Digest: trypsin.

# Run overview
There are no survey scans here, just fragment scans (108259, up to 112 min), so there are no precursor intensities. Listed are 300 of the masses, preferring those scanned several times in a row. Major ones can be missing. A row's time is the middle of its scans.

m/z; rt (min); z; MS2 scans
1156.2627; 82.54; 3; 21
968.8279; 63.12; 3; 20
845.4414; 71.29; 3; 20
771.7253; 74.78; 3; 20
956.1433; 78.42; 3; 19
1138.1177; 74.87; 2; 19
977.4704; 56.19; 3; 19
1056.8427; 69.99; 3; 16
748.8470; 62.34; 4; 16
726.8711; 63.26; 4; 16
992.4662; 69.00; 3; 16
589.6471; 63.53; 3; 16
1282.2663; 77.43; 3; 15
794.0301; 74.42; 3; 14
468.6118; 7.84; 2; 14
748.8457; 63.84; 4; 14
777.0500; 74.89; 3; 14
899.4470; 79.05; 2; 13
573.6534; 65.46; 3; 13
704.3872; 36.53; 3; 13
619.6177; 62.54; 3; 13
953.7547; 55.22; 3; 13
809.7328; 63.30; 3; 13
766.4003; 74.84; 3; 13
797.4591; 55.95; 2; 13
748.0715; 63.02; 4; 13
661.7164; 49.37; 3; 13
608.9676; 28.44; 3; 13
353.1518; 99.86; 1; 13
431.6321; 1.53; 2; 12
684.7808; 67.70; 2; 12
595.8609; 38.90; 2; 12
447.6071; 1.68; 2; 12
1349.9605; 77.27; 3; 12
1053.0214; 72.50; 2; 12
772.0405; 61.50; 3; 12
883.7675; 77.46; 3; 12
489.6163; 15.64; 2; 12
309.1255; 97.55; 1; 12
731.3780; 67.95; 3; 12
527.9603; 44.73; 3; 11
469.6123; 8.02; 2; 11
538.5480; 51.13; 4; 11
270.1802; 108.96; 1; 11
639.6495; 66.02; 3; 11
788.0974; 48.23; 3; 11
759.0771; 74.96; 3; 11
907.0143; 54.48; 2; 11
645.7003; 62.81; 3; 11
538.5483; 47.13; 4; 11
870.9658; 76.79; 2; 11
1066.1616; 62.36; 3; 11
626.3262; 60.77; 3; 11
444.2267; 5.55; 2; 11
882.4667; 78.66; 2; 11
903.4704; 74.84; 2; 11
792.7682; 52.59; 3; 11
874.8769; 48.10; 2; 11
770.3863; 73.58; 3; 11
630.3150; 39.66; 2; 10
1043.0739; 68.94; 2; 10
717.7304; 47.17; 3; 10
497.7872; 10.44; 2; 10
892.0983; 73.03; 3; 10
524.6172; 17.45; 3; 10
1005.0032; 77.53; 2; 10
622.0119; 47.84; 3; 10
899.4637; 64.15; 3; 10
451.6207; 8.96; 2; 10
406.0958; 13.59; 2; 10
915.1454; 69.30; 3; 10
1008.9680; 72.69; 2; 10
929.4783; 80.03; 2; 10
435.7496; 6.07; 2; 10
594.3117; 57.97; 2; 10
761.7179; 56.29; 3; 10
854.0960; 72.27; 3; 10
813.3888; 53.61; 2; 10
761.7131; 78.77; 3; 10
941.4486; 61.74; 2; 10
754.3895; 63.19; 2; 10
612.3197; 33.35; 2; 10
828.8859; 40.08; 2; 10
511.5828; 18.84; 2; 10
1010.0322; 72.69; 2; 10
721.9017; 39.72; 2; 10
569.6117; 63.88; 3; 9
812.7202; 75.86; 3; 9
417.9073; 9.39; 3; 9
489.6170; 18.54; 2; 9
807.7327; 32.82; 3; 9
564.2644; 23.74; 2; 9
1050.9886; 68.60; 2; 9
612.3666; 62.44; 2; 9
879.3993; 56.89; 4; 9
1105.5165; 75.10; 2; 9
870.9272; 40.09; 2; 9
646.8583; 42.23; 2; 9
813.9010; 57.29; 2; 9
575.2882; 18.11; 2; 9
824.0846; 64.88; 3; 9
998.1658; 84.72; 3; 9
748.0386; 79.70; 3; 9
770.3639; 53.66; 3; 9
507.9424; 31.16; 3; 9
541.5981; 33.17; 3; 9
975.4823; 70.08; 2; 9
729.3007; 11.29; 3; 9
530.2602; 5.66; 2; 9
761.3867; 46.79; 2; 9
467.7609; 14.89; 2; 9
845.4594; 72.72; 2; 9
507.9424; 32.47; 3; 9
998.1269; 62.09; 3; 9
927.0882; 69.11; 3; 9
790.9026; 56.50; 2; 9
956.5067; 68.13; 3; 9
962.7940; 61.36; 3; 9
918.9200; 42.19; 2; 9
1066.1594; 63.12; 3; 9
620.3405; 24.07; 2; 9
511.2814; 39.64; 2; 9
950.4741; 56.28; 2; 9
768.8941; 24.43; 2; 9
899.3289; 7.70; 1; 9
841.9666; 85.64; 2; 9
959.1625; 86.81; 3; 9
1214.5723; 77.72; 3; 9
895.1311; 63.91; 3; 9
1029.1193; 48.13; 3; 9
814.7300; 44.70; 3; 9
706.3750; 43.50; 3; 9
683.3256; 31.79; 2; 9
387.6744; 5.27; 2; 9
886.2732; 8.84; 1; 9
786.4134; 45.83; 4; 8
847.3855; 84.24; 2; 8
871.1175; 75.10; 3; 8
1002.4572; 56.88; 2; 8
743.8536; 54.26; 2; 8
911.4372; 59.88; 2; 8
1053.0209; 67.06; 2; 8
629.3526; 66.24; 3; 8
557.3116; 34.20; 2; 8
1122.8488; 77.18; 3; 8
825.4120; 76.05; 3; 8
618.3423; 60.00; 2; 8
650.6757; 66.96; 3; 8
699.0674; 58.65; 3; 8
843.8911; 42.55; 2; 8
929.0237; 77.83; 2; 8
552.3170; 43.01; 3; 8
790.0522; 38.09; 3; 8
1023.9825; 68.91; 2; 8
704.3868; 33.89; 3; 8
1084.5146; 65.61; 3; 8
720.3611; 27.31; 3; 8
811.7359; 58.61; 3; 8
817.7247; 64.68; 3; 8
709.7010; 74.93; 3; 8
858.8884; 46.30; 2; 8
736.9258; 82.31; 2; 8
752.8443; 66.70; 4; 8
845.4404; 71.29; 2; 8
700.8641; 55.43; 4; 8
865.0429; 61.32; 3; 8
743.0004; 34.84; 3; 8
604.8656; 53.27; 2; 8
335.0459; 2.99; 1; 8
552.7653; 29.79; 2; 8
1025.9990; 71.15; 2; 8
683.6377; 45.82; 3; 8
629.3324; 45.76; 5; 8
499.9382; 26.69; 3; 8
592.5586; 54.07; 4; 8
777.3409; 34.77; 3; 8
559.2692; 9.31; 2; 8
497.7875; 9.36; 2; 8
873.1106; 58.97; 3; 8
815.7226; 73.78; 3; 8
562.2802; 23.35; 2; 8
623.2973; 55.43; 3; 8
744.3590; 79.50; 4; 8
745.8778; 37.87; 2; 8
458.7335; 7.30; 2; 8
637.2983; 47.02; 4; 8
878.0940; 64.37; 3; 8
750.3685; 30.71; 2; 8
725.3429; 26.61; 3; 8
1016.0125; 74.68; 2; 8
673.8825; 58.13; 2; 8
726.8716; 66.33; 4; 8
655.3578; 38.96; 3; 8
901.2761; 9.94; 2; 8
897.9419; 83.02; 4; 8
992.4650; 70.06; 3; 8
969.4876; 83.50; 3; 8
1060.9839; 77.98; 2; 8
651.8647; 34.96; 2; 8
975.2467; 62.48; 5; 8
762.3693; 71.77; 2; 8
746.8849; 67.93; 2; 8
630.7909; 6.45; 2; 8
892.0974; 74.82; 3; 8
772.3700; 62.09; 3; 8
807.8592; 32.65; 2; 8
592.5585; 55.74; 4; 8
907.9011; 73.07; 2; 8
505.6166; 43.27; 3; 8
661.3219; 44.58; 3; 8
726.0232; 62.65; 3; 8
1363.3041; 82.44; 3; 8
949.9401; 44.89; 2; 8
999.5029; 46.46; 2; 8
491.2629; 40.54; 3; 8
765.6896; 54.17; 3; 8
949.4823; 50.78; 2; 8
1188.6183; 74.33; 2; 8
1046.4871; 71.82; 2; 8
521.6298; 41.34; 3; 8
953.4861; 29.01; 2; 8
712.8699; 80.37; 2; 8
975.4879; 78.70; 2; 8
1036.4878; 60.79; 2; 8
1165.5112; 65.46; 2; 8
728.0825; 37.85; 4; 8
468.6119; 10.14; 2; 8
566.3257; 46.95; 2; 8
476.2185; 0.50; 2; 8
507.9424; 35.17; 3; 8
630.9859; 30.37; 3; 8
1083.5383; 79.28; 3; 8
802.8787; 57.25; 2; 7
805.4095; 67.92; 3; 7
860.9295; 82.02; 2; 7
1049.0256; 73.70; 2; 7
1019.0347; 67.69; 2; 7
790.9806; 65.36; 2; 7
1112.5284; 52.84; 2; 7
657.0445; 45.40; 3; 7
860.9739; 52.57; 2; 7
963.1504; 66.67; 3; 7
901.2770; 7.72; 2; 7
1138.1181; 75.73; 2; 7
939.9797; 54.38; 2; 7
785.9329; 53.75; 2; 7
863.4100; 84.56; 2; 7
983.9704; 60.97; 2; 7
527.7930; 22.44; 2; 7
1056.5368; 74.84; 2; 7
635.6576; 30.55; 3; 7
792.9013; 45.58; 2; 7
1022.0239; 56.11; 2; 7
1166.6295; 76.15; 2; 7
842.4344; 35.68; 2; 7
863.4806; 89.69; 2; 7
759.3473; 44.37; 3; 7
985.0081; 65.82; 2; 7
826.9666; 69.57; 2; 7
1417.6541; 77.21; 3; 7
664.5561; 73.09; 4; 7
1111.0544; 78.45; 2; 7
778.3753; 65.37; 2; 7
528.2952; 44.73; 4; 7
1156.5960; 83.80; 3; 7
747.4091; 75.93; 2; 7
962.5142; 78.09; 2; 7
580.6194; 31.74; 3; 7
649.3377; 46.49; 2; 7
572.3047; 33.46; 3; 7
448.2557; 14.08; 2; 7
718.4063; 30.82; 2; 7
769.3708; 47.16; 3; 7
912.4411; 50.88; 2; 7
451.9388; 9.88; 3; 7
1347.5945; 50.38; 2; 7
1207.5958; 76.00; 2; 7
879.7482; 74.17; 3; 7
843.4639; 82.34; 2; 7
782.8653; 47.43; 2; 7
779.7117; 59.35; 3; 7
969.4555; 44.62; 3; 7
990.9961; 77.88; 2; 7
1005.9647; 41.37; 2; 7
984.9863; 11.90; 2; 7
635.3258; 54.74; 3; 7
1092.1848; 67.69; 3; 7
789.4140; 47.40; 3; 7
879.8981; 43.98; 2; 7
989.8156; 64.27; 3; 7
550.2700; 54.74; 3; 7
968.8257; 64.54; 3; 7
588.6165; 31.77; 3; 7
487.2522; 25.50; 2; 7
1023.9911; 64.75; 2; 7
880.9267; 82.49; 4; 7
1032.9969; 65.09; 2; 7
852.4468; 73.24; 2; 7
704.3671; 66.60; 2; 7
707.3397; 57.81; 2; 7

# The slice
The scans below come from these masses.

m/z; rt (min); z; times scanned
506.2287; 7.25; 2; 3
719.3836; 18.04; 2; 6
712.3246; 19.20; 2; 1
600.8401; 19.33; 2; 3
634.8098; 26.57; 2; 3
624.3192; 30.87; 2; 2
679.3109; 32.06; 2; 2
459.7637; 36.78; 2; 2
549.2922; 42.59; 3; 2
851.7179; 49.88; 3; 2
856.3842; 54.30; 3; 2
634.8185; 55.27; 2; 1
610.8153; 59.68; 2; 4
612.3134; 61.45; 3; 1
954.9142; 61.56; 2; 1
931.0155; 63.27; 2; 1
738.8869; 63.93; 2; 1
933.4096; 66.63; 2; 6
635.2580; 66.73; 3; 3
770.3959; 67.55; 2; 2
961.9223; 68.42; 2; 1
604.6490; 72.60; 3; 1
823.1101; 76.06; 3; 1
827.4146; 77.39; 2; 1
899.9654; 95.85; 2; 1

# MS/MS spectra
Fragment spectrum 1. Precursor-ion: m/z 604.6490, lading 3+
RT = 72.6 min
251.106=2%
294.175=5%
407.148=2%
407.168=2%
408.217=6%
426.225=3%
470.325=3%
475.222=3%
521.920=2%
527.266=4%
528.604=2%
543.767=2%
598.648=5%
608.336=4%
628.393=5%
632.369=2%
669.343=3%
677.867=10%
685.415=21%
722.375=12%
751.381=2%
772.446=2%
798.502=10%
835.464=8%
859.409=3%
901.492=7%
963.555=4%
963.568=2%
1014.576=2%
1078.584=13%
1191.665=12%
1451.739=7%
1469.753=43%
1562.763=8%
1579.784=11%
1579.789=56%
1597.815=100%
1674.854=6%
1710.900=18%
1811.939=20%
Match: TLQDYIDKLNSLNFK, probability 99%
Matched peaks:
294.18 y2
408.22 y3
608.34 y5
722.38 y6
835.46 y7
963.57 y8
1078.58 y9
1191.67 y10
677.87 y11++
1469.75 y12
1597.82 y13
1710.90 y14
1451.74 y12-H2O
1579.79 y13-H2O
751.38 b13-NH3++
598.65 parent-H2O+++
1811.94 parent

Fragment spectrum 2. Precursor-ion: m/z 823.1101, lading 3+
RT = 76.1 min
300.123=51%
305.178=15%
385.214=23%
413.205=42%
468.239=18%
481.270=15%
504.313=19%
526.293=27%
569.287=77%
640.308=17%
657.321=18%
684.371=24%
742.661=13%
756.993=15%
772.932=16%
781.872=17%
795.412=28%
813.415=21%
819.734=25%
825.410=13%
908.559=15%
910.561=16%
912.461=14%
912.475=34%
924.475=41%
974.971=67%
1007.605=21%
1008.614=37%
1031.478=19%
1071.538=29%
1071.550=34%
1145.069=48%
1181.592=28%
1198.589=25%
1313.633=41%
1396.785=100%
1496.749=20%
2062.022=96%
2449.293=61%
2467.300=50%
Match: ILERPVSLVFNQFQNITYTGK, probability 90%
Matched peaks:
305.18 y3
468.24 y4
569.29 y5
924.48 y8
1071.55 y9
1313.63 y11
657.32 y11++
908.56 b8
1007.61 b9
504.31 b9++
1396.79 b12
1181.59 y10-H2O
2467.30 parent

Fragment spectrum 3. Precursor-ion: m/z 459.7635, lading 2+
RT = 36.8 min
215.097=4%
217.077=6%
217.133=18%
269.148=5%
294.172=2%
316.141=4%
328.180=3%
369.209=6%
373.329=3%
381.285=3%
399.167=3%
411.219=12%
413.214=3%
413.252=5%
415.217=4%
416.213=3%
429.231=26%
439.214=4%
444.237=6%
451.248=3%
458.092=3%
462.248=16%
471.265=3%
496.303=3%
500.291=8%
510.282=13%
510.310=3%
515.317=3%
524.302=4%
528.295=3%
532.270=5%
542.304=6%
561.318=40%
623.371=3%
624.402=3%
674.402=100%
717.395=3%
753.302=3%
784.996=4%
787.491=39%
Match: MLLVDTVK, probability 95%
Matched peaks:
462.25 y4
561.32 y5
674.40 y6
787.49 y7
444.24 y4-H2O
217.13 a2
451.25 parent-NH3++
415.22 VDTV internal
429.23 LVDT internal

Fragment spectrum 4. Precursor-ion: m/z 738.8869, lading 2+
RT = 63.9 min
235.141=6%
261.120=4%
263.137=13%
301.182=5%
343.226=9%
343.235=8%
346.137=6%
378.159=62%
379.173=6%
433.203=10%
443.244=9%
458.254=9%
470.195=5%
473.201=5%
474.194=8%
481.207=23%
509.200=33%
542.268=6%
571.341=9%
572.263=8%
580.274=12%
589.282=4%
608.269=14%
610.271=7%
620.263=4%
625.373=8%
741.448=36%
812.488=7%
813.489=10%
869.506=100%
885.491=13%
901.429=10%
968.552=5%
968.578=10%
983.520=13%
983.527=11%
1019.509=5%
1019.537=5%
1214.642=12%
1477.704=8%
Match: YVDMVGAGILDPVK, probability 99%
Matched peaks:
343.24 y3
458.25 y4
571.34 y5
741.45 y7
812.49 y8
869.51 y9
968.58 y10
1214.64 y12
263.14 b2
378.16 b3
509.20 b4
608.27 b5
1019.54 b10
235.14 a2
481.21 a4
580.27 a5

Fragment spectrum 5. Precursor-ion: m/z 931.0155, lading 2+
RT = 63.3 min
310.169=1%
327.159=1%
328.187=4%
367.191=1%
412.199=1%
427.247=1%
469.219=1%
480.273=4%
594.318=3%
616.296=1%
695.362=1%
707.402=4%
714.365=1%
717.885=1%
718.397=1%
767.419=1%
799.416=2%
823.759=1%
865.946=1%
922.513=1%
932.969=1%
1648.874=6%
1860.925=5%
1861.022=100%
Match: VIDVKEDEIILNIGYK, probability 99%
Matched peaks:
310.17 y2
367.19 y3
480.27 y4
594.32 y5
707.40 y6
717.89 y12++
767.42 y13++
1648.87 y14
328.19 b3
427.25 b4
799.42 b7
922.51 parent-NH3++

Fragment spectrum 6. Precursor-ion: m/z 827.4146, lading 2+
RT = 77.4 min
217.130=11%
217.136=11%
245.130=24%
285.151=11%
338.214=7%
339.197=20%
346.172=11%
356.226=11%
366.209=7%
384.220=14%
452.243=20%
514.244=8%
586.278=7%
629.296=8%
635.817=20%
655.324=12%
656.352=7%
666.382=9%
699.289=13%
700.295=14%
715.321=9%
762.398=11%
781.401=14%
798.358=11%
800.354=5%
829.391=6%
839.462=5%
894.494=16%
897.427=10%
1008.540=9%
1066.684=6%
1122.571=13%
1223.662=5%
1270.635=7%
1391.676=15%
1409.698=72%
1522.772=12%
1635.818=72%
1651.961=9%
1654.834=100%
Match: MITWNNLDTLASFK, probability 99%
Matched peaks:
452.24 y4
666.38 y6
781.40 y7
894.49 y8
1008.54 y9
1122.57 y10
1409.70 y12
1522.77 y13
245.13 b2
346.17 b3
1391.68 y12-H2O
514.24 b4-H2O
217.14 a2

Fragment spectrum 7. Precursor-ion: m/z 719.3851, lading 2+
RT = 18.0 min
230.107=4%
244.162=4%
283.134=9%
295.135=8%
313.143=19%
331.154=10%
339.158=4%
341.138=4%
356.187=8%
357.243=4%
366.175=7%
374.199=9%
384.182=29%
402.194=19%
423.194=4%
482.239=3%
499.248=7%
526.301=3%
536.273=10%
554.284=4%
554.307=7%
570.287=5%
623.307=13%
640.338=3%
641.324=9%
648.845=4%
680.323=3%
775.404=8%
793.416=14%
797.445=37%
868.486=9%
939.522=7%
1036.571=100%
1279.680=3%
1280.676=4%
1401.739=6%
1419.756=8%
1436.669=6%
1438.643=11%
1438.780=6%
Match: AATSAPAAPAGNTIPK, probability 90%
Matched peaks:
244.16 y2
357.24 y3
797.45 y8
868.49 y9
939.52 y10
1036.57 y11
554.31 y12++
331.15 b4
402.19 b5
499.25 b6
570.29 b7
641.32 b8
313.14 b4-H2O
384.18 b5-H2O
623.31 b8-H2O
374.20 a5

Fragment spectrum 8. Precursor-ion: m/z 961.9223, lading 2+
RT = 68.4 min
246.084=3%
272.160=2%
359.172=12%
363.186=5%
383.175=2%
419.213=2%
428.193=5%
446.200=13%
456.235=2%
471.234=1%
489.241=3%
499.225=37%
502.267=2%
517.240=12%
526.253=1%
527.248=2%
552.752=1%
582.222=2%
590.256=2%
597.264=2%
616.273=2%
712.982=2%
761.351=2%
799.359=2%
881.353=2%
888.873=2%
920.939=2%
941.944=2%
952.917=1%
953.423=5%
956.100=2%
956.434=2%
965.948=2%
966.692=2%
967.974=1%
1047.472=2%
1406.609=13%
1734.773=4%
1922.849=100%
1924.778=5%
Match: [+57.0215]-MGLSAPFDTFTGDYESK, probability 70% / something else, probability 30%
Matched peaks:
363.19 y3
526.25 y4
799.36 y7
1047.47 y9
1406.61 y12
1734.77 y16
359.17 b3
446.20 b4
517.24 b5
761.35 b7
428.19 b4-H2O
499.23 b5-H2O
952.92 parent-H2O++
953.42 parent-NH3++
1922.85 parent
272.16 LSA internal

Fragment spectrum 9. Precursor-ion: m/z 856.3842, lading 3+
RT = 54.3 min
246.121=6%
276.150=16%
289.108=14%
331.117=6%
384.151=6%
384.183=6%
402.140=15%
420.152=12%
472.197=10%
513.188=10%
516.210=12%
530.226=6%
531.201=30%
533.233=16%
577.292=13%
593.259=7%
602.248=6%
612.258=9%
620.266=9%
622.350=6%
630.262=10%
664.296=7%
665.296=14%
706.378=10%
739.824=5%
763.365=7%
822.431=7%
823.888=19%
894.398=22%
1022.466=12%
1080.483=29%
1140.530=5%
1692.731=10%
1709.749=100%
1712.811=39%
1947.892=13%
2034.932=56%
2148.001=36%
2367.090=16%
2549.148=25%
Match: NSSMLSSDVSAGYDPAYGE[+14.0157]AFEKK, probability 35% / something else, probability 65%
Matched peaks:
622.35 y5
822.43 y7
577.29 y10++
823.89 y15++
1947.89 y18
2034.93 y19
2148.00 y20
289.11 b3
420.15 b4
533.23 b5
620.27 b6
402.14 b4-H2O
516.21 b5-NH3
602.25 b6-H2O

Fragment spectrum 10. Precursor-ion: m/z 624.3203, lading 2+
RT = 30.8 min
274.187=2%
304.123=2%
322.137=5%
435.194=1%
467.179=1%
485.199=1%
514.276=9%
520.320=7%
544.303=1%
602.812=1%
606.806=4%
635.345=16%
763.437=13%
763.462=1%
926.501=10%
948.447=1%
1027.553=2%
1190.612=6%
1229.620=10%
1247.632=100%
Match: GYTYKDFVVR, probability 99%
Matched peaks:
274.19 y2
520.32 y4
635.35 y5
763.44 y6
926.50 y7
1027.55 y8
514.28 y8++
1190.61 y9
322.14 b3
485.20 b4
304.12 b3-H2O
1247.63 parent

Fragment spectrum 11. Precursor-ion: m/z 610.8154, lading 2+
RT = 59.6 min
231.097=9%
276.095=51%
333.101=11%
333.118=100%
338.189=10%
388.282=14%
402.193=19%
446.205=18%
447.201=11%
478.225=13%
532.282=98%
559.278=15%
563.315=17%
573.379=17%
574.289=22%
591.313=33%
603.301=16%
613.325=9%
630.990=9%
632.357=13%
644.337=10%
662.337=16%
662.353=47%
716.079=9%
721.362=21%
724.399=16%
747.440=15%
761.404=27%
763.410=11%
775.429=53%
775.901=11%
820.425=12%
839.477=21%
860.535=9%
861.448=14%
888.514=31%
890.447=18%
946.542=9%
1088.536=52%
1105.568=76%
Match: TC[+57.0215]AIIC[+57.0215]EIIK, probability 60% / something else, probability 40%
Matched peaks:
662.35 y5
775.43 y6
888.51 y7
333.12 b3
446.21 b4
559.28 b5
644.34 y5-H2O

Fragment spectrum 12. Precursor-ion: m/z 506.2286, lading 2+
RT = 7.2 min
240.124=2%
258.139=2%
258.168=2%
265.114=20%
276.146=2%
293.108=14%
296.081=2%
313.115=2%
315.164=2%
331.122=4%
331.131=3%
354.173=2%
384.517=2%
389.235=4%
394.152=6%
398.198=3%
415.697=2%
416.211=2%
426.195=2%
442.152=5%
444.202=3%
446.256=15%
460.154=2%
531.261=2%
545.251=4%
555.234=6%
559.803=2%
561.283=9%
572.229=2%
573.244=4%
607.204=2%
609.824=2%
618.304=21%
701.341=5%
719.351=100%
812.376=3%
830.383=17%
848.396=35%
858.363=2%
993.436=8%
Match: YETGDGIEK, probability 50% / YETGDGLEK, probability 50%
These differ only by I and L, which have the same mass.
Matched peaks for the first candidate:
389.24 y3
446.26 y4
561.28 y5
618.30 y6
719.35 y7
848.40 y8
293.11 b2
394.15 b3
258.14 y2-H2O
701.34 y7-H2O
830.38 y8-H2O
415.70 y8-H2O++
265.11 a2
331.12 TGDG internal

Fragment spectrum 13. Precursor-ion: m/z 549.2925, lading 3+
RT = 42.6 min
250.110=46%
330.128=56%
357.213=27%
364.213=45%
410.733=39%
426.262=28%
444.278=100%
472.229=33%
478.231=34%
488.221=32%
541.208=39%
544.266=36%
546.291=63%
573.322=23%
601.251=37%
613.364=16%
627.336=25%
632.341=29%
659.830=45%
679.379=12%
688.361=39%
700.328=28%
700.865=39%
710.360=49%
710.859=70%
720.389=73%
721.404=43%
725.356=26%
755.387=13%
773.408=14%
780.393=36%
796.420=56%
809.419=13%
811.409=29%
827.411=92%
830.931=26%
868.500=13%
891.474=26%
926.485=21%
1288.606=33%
Match: LIERDAEVFEPLSK, probability 90%
Matched peaks:
444.28 y4
573.32 y5
720.39 y6
710.36 y12++
627.34 b5
827.41 b7
926.49 b8
426.26 y4-H2O
809.42 b7-H2O
710.86 y12++ 13C

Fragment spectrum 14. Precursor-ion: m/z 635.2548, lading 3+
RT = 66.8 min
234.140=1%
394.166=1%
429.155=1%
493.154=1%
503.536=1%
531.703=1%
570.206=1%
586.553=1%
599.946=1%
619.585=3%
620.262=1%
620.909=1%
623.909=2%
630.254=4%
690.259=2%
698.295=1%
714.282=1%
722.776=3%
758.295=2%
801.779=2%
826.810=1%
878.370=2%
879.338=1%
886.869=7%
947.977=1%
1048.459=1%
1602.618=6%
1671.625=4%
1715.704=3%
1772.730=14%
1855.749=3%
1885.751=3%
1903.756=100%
Match: MGLSAPFDTFTGDYESK + a calcium ion in place of two protons (+37.947 Da) (site open), probability 40% / something else, probability 60%
Matched peaks:
234.14 y2
698.30 y6
722.78 y12++
758.30 y13++
1602.62 y14
1715.70 y15
1772.73 y16
886.87 y16++
1903.76 parent

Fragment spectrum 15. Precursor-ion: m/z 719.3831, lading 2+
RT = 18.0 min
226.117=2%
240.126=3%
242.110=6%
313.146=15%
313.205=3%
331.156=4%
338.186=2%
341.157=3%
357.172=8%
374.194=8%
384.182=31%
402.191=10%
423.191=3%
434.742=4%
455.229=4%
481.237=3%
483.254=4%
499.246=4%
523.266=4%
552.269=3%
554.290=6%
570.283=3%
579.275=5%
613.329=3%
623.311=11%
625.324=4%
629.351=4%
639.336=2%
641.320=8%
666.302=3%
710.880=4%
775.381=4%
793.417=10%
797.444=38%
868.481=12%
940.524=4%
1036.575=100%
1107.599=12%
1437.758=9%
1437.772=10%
The same precursor as scan 7 and at about the same time. Recurring here: scan 7's b4, b5, b6, b7, b8, y8, y9 and y11.
Match: AATSAPAAPAGNTIPK, probability 90%
Matched peaks:
629.35 y6
797.44 y8
868.48 y9
434.74 y9++
1036.58 y11
1107.60 y12
331.16 b4
402.19 b5
499.25 b6
570.28 b7
641.32 b8
639.34 y14-H2O++
226.12 b3-H2O
313.15 b4-H2O
384.18 b5-H2O
481.24 b6-H2O
552.27 b7-H2O
623.31 b8-H2O
710.88 parent-NH3++
1437.76 parent
357.17 TSAP internal
554.29 PAGNTI internal

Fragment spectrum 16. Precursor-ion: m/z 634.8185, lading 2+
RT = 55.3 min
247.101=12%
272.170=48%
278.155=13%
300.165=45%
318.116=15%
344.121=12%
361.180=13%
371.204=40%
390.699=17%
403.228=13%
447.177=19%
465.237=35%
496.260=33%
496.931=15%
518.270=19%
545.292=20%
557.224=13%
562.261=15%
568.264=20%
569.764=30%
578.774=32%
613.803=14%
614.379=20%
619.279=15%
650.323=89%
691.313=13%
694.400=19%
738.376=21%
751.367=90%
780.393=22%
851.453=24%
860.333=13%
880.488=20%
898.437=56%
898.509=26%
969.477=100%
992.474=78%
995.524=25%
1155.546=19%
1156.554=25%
Match: LWAFTGQGFGGK, probability 99%
Matched peaks:
465.24 y5
650.32 y7
751.37 y8
898.44 y9
969.48 y10
1155.55 y11
300.17 b2
371.20 b3
518.27 b4
569.76 y11-NH3++
272.17 a2
1156.55 y11 13C

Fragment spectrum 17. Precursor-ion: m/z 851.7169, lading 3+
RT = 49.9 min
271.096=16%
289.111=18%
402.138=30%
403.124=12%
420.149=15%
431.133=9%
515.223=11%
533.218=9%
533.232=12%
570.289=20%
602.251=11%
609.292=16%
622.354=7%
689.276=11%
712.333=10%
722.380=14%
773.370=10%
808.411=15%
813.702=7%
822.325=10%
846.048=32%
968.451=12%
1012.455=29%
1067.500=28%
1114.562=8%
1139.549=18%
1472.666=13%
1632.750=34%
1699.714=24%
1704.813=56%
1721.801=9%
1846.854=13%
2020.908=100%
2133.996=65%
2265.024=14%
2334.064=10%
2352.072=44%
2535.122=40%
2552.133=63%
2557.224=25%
Match: NSSMLSSDVSAGYDPAYGEAFEKK, probability 90%
Matched peaks:
622.35 y5
808.41 y7
570.29 y10++
773.37 y14++
1632.75 y15
1846.85 y17
2020.91 y19
2134.00 y20
1067.50 y20++
2265.02 y21
2352.07 y22
813.70 y23+++
289.11 b3
420.15 b4
533.23 b5
822.33 b8
2334.06 y22-H2O
402.14 b4-H2O
403.12 b4-NH3
515.22 b5-H2O
602.25 b6-H2O
846.05 parent-NH3+++

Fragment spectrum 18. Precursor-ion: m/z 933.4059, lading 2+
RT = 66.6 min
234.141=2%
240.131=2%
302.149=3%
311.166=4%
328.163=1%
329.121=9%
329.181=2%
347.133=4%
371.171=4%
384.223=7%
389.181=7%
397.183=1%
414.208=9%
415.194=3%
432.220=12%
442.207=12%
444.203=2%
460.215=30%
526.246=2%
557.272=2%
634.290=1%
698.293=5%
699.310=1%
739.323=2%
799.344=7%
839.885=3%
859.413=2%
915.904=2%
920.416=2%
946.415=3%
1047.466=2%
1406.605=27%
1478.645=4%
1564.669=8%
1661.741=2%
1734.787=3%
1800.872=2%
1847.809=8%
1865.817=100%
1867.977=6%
Match: MGLSAPFDTFTGDYESK, probability 99%
Matched peaks:
234.14 y2
526.25 y4
698.29 y6
799.34 y7
946.42 y8
1047.47 y9
1406.61 y12
739.32 y13++
1564.67 y14
1734.79 y16
302.15 b3
389.18 b4
460.22 b5
557.27 b6
920.42 b9
371.17 b4-H2O
442.21 b5-H2O
1865.82 parent
329.18 GLSA internal

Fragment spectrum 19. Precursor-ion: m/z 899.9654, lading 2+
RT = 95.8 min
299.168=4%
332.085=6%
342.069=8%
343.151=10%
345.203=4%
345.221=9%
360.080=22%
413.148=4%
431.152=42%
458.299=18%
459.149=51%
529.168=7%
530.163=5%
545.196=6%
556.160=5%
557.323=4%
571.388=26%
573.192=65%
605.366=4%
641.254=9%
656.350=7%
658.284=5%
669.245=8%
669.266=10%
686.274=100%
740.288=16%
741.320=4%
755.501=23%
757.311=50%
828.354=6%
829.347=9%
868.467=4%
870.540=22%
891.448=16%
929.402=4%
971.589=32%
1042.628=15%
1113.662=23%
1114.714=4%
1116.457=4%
Match: C[+39.9949]SEVNIAATDAILILGR, probability 70% / something else, probability 30%
Matched peaks:
345.22 y3
458.30 y4
571.39 y5
755.50 y7
870.54 y8
971.59 y9
1042.63 y10
1113.66 y11
557.32 y11++
360.08 b3
459.15 b4
573.19 b5
686.27 b6
757.31 b7
828.35 b8
929.40 b9
605.37 y12-NH3++
342.07 b3-H2O
556.16 b5-NH3
669.25 b6-NH3
740.29 b7-NH3
332.09 a3
431.15 a4
545.20 a5
658.28 a6
891.45 parent-NH3++
299.17 NIA internal

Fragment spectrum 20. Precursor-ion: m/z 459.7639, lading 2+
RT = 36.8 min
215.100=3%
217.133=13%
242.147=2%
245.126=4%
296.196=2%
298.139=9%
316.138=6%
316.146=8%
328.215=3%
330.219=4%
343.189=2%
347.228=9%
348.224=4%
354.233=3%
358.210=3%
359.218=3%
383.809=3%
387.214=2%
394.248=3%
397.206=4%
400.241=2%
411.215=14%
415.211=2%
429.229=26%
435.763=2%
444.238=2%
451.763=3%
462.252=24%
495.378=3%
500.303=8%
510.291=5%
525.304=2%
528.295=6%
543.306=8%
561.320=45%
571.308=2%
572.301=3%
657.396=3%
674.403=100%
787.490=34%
Same precursor as scan 3 and at about the same time. The peaks in common include that scan's y4, y5, y6 and y7.
Match: MLLVDTVK, probability 99%
Matched peaks:
347.23 y3
462.25 y4
561.32 y5
674.40 y6
787.49 y7
394.25 y7++
245.13 b2
358.21 b3
572.30 b5
444.24 y4-H2O
543.31 y5-H2O
217.13 a2
330.22 a3
215.10 VD internal
298.14 VDT-H2O internal
316.15 VDT internal
429.23 LVDT internal

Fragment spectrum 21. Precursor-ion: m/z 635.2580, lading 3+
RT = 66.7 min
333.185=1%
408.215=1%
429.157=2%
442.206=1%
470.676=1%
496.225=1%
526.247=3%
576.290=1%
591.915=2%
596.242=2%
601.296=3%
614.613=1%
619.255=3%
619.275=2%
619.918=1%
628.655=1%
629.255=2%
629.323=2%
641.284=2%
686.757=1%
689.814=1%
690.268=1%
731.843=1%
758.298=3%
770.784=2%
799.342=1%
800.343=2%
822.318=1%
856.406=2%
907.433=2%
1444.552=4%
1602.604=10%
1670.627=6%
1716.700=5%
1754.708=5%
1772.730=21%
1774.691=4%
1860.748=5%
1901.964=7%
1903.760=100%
Compared with scan 18, this peptide measures about 37.95 Da heavier. Shared peaks include scan 18's y4 and y7. Shifted by that mass, divided by the ion's charge: that scan's y12 to 1444.55, y13++ to 758.30, y16 to 1772.73.
Match: MGLSAPFDTFTGDYESK, carrying a calcium ion in place of two protons (+37.947 Da) at an undetermined site, probability 90%
Matched peaks:
526.25 y4
799.34 y7
1444.55 y12
758.30 y13++
1772.73 y16
1670.63 b15
1754.71 y16-H2O
442.21 b5-H2O
629.26 parent-H2O+++
1903.76 parent

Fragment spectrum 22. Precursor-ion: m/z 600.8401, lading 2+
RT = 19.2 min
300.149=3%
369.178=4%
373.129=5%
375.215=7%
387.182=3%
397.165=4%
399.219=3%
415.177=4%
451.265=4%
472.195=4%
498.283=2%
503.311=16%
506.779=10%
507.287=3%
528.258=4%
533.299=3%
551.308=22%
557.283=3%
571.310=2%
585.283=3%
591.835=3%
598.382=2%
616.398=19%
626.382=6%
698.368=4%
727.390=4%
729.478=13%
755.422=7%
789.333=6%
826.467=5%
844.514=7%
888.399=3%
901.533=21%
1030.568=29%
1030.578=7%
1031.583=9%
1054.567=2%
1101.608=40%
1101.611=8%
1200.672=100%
Match: VAEGDIIKVEK, probability 99%
Matched peaks:
375.22 y3
503.31 y4
616.40 y5
729.48 y6
844.51 y7
901.53 y8
451.27 y8++
1030.58 y9
1101.61 y10
551.31 y10++
300.15 b3
472.20 b5
585.28 b6
698.37 b7
826.47 b8
1054.57 b10
598.38 y5-H2O
506.78 y9-H2O++
507.29 y9-NH3++
591.84 parent-H2O++
1200.67 parent
399.22 GDII internal
415.18 EGDI internal
1031.58 y9 13C

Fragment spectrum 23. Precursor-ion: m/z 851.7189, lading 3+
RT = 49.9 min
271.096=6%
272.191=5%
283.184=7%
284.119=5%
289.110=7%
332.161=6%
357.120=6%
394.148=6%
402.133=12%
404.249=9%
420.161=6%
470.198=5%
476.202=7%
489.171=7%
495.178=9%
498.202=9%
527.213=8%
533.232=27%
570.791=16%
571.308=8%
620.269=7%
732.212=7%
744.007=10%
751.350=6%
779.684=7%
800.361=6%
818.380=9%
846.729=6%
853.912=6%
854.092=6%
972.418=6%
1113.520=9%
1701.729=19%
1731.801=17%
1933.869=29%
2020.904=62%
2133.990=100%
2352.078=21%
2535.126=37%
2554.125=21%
The same precursor as scan 17 and at about the same time. Shared peaks include that scan's b3, b5, y19, y20 and y22.
Match: NSSMLSSDVSAGYDPAYGEAFEKK, probability 90%
Matched peaks:
404.25 y3
1731.80 y16
1933.87 y18
2020.90 y19
2133.99 y20
2352.08 y22
289.11 b3
420.16 b4
533.23 b5
620.27 b6
332.16 SML internal

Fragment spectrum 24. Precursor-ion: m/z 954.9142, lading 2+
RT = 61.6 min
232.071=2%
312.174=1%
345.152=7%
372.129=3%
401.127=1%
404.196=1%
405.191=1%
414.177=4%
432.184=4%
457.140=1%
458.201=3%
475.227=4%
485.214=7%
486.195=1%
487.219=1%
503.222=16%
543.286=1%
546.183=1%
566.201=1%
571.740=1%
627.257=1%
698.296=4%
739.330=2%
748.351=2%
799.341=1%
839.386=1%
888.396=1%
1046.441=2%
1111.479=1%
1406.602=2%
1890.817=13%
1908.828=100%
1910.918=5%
Match: [+43.0058]-MGLSAPFDTFTGDYESK, probability 40% / something else, probability 60%
Matched peaks:
698.30 y6
799.34 y7
1406.60 y12
739.33 y13++
839.39 y15++
232.07 b2
345.15 b3
432.18 b4
503.22 b5
414.18 b4-H2O
485.21 b5-H2O
404.20 a4
475.23 a5
1908.83 parent

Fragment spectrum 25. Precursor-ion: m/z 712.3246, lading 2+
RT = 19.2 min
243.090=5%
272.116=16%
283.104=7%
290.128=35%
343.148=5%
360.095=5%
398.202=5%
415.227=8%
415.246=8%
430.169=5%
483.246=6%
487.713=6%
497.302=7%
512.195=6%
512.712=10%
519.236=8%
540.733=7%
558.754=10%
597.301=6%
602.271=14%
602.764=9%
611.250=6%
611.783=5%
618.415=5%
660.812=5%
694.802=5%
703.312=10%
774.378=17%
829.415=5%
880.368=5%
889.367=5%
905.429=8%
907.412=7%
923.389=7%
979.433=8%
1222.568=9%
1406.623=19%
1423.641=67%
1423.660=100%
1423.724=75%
Match: VKDASC[+57.0215]LMTQSPS, probability 50% / something else, probability 50%
Matched peaks:
519.24 y5
923.39 y8
774.38 b7
905.43 b8
558.75 b10-H2O++
602.27 b11-H2O++
602.76 b11-NH3++
703.31 parent-H2O++
1423.66 parent

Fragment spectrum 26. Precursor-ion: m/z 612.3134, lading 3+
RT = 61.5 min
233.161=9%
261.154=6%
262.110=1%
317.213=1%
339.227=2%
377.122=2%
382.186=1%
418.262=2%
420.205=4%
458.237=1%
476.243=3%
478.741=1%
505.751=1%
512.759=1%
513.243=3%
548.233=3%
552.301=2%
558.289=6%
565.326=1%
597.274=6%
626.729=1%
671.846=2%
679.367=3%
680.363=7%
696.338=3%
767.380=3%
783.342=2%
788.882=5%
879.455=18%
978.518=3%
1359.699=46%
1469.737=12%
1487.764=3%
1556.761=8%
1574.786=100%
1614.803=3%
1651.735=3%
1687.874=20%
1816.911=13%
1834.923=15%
Match: FLSQPFHVAENFTGIK, probability 99%
Matched peaks:
317.21 y3
418.26 y4
565.33 y5
679.37 y6
879.46 y8
978.52 y9
558.29 y10++
1359.70 y12
680.36 y12++
1487.76 y13
1574.79 y14
1687.87 y15
261.15 b2
476.24 b4
478.74 b8++
671.85 y12-NH3++
1469.74 y13-H2O
1556.76 y14-H2O
458.24 b4-H2O
420.21 b7-H2O++
505.75 b9-NH3++
233.16 a2
1834.92 parent
382.19 PFH internal

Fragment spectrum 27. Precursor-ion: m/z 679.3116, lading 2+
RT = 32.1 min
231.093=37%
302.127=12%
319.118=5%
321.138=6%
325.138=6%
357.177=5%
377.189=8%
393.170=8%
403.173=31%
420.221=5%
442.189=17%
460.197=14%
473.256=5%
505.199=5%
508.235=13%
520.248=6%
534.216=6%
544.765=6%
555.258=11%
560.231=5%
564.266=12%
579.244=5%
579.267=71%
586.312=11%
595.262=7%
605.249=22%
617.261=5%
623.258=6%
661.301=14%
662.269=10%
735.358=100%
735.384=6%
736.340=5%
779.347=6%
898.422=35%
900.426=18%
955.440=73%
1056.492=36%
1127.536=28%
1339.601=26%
Match: none found

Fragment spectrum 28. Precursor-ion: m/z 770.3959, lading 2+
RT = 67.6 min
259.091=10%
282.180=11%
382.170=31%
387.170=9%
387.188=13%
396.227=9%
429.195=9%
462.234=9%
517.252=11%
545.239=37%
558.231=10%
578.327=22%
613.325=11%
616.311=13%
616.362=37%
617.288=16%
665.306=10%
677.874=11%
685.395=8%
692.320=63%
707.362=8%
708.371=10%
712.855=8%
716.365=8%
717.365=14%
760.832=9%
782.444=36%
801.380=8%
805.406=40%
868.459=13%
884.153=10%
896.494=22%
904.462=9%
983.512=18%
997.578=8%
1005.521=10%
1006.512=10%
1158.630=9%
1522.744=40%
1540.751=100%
Match: ISADFTVIPDDFAK isolated at M+1, probability 90%
Matched peaks:
692.32 y6
805.41 y7
904.46 y8
1005.52 y9
387.19 b4
462.23 y4-H2O
617.29 b6-H2O
716.37 b7-H2O
717.37 b7-H2O 13C

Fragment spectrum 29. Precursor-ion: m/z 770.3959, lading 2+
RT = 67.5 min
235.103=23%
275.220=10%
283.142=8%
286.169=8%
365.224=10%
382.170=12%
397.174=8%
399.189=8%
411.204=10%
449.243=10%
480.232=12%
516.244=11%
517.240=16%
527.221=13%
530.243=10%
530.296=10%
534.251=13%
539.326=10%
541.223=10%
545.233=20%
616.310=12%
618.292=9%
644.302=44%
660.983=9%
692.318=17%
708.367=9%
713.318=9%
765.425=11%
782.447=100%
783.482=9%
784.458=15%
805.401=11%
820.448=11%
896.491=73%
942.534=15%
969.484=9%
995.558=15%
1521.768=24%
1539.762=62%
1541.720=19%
Match: ISADFTVIPDDFAK isolated at M+1, probability 60% / something else, probability 40%
Matched peaks:
365.22 y3
692.32 y6
805.40 y7
534.25 b5
516.24 b5-H2O

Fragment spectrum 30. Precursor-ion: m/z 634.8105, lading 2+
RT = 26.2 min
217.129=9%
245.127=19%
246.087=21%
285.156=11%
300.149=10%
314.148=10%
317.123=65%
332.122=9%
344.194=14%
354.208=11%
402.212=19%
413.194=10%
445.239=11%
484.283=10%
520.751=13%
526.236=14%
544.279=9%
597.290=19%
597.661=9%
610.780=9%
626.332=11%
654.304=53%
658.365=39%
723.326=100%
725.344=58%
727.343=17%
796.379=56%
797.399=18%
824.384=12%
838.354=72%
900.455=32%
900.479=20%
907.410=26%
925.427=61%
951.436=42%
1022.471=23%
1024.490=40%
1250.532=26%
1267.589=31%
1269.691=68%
Match: MLVEAAGADTYK, probability 99%
Matched peaks:
597.29 y5
654.30 y6
725.34 y7
796.38 y8
925.43 y9
1024.49 y10
245.13 b2
344.19 b3
544.28 b5
907.41 y9-H2O

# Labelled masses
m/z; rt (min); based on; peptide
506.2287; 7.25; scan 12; YETGDGIEK (I or L uncertain)
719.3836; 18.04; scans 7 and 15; AATSAPAAPAGNTIPK
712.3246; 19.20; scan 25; VKDASC[+57.0215]LMTQSPS (uncertain)
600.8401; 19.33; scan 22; VAEGDIIKVEK
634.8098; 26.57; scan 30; MLVEAAGADTYK
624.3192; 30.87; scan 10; GYTYKDFVVR
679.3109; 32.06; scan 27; not assigned
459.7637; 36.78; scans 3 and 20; MLLVDTVK
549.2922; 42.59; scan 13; LIERDAEVFEPLSK
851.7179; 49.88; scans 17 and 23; NSSMLSSDVSAGYDPAYGEAFEKK
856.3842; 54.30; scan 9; NSSMLSSDVSAGYDPAYGE[+14.0157]AFEKK (only a guess)
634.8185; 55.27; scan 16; LWAFTGQGFGGK
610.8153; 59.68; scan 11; TC[+57.0215]AIIC[+57.0215]EIIK (uncertain)
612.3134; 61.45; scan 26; FLSQPFHVAENFTGIK
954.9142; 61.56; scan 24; [+43.0058]-MGLSAPFDTFTGDYESK (only a guess)
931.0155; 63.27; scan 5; VIDVKEDEIILNIGYK
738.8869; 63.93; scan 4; YVDMVGAGILDPVK
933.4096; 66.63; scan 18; MGLSAPFDTFTGDYESK
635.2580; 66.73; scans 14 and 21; MGLSAPFDTFTGDYESK, carrying a calcium ion in place of two protons (+37.947 Da) at an undetermined site
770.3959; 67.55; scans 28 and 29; ISADFTVIPDDFAK isolated at M+1
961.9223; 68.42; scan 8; [+57.0215]-MGLSAPFDTFTGDYESK (uncertain)
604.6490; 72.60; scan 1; TLQDYIDKLNSLNFK
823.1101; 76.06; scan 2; ILERPVSLVFNQFQNITYTGK
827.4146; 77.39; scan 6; MITWNNLDTLASFK
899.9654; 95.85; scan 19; C[+39.9949]SEVNIAATDAILILGR (uncertain)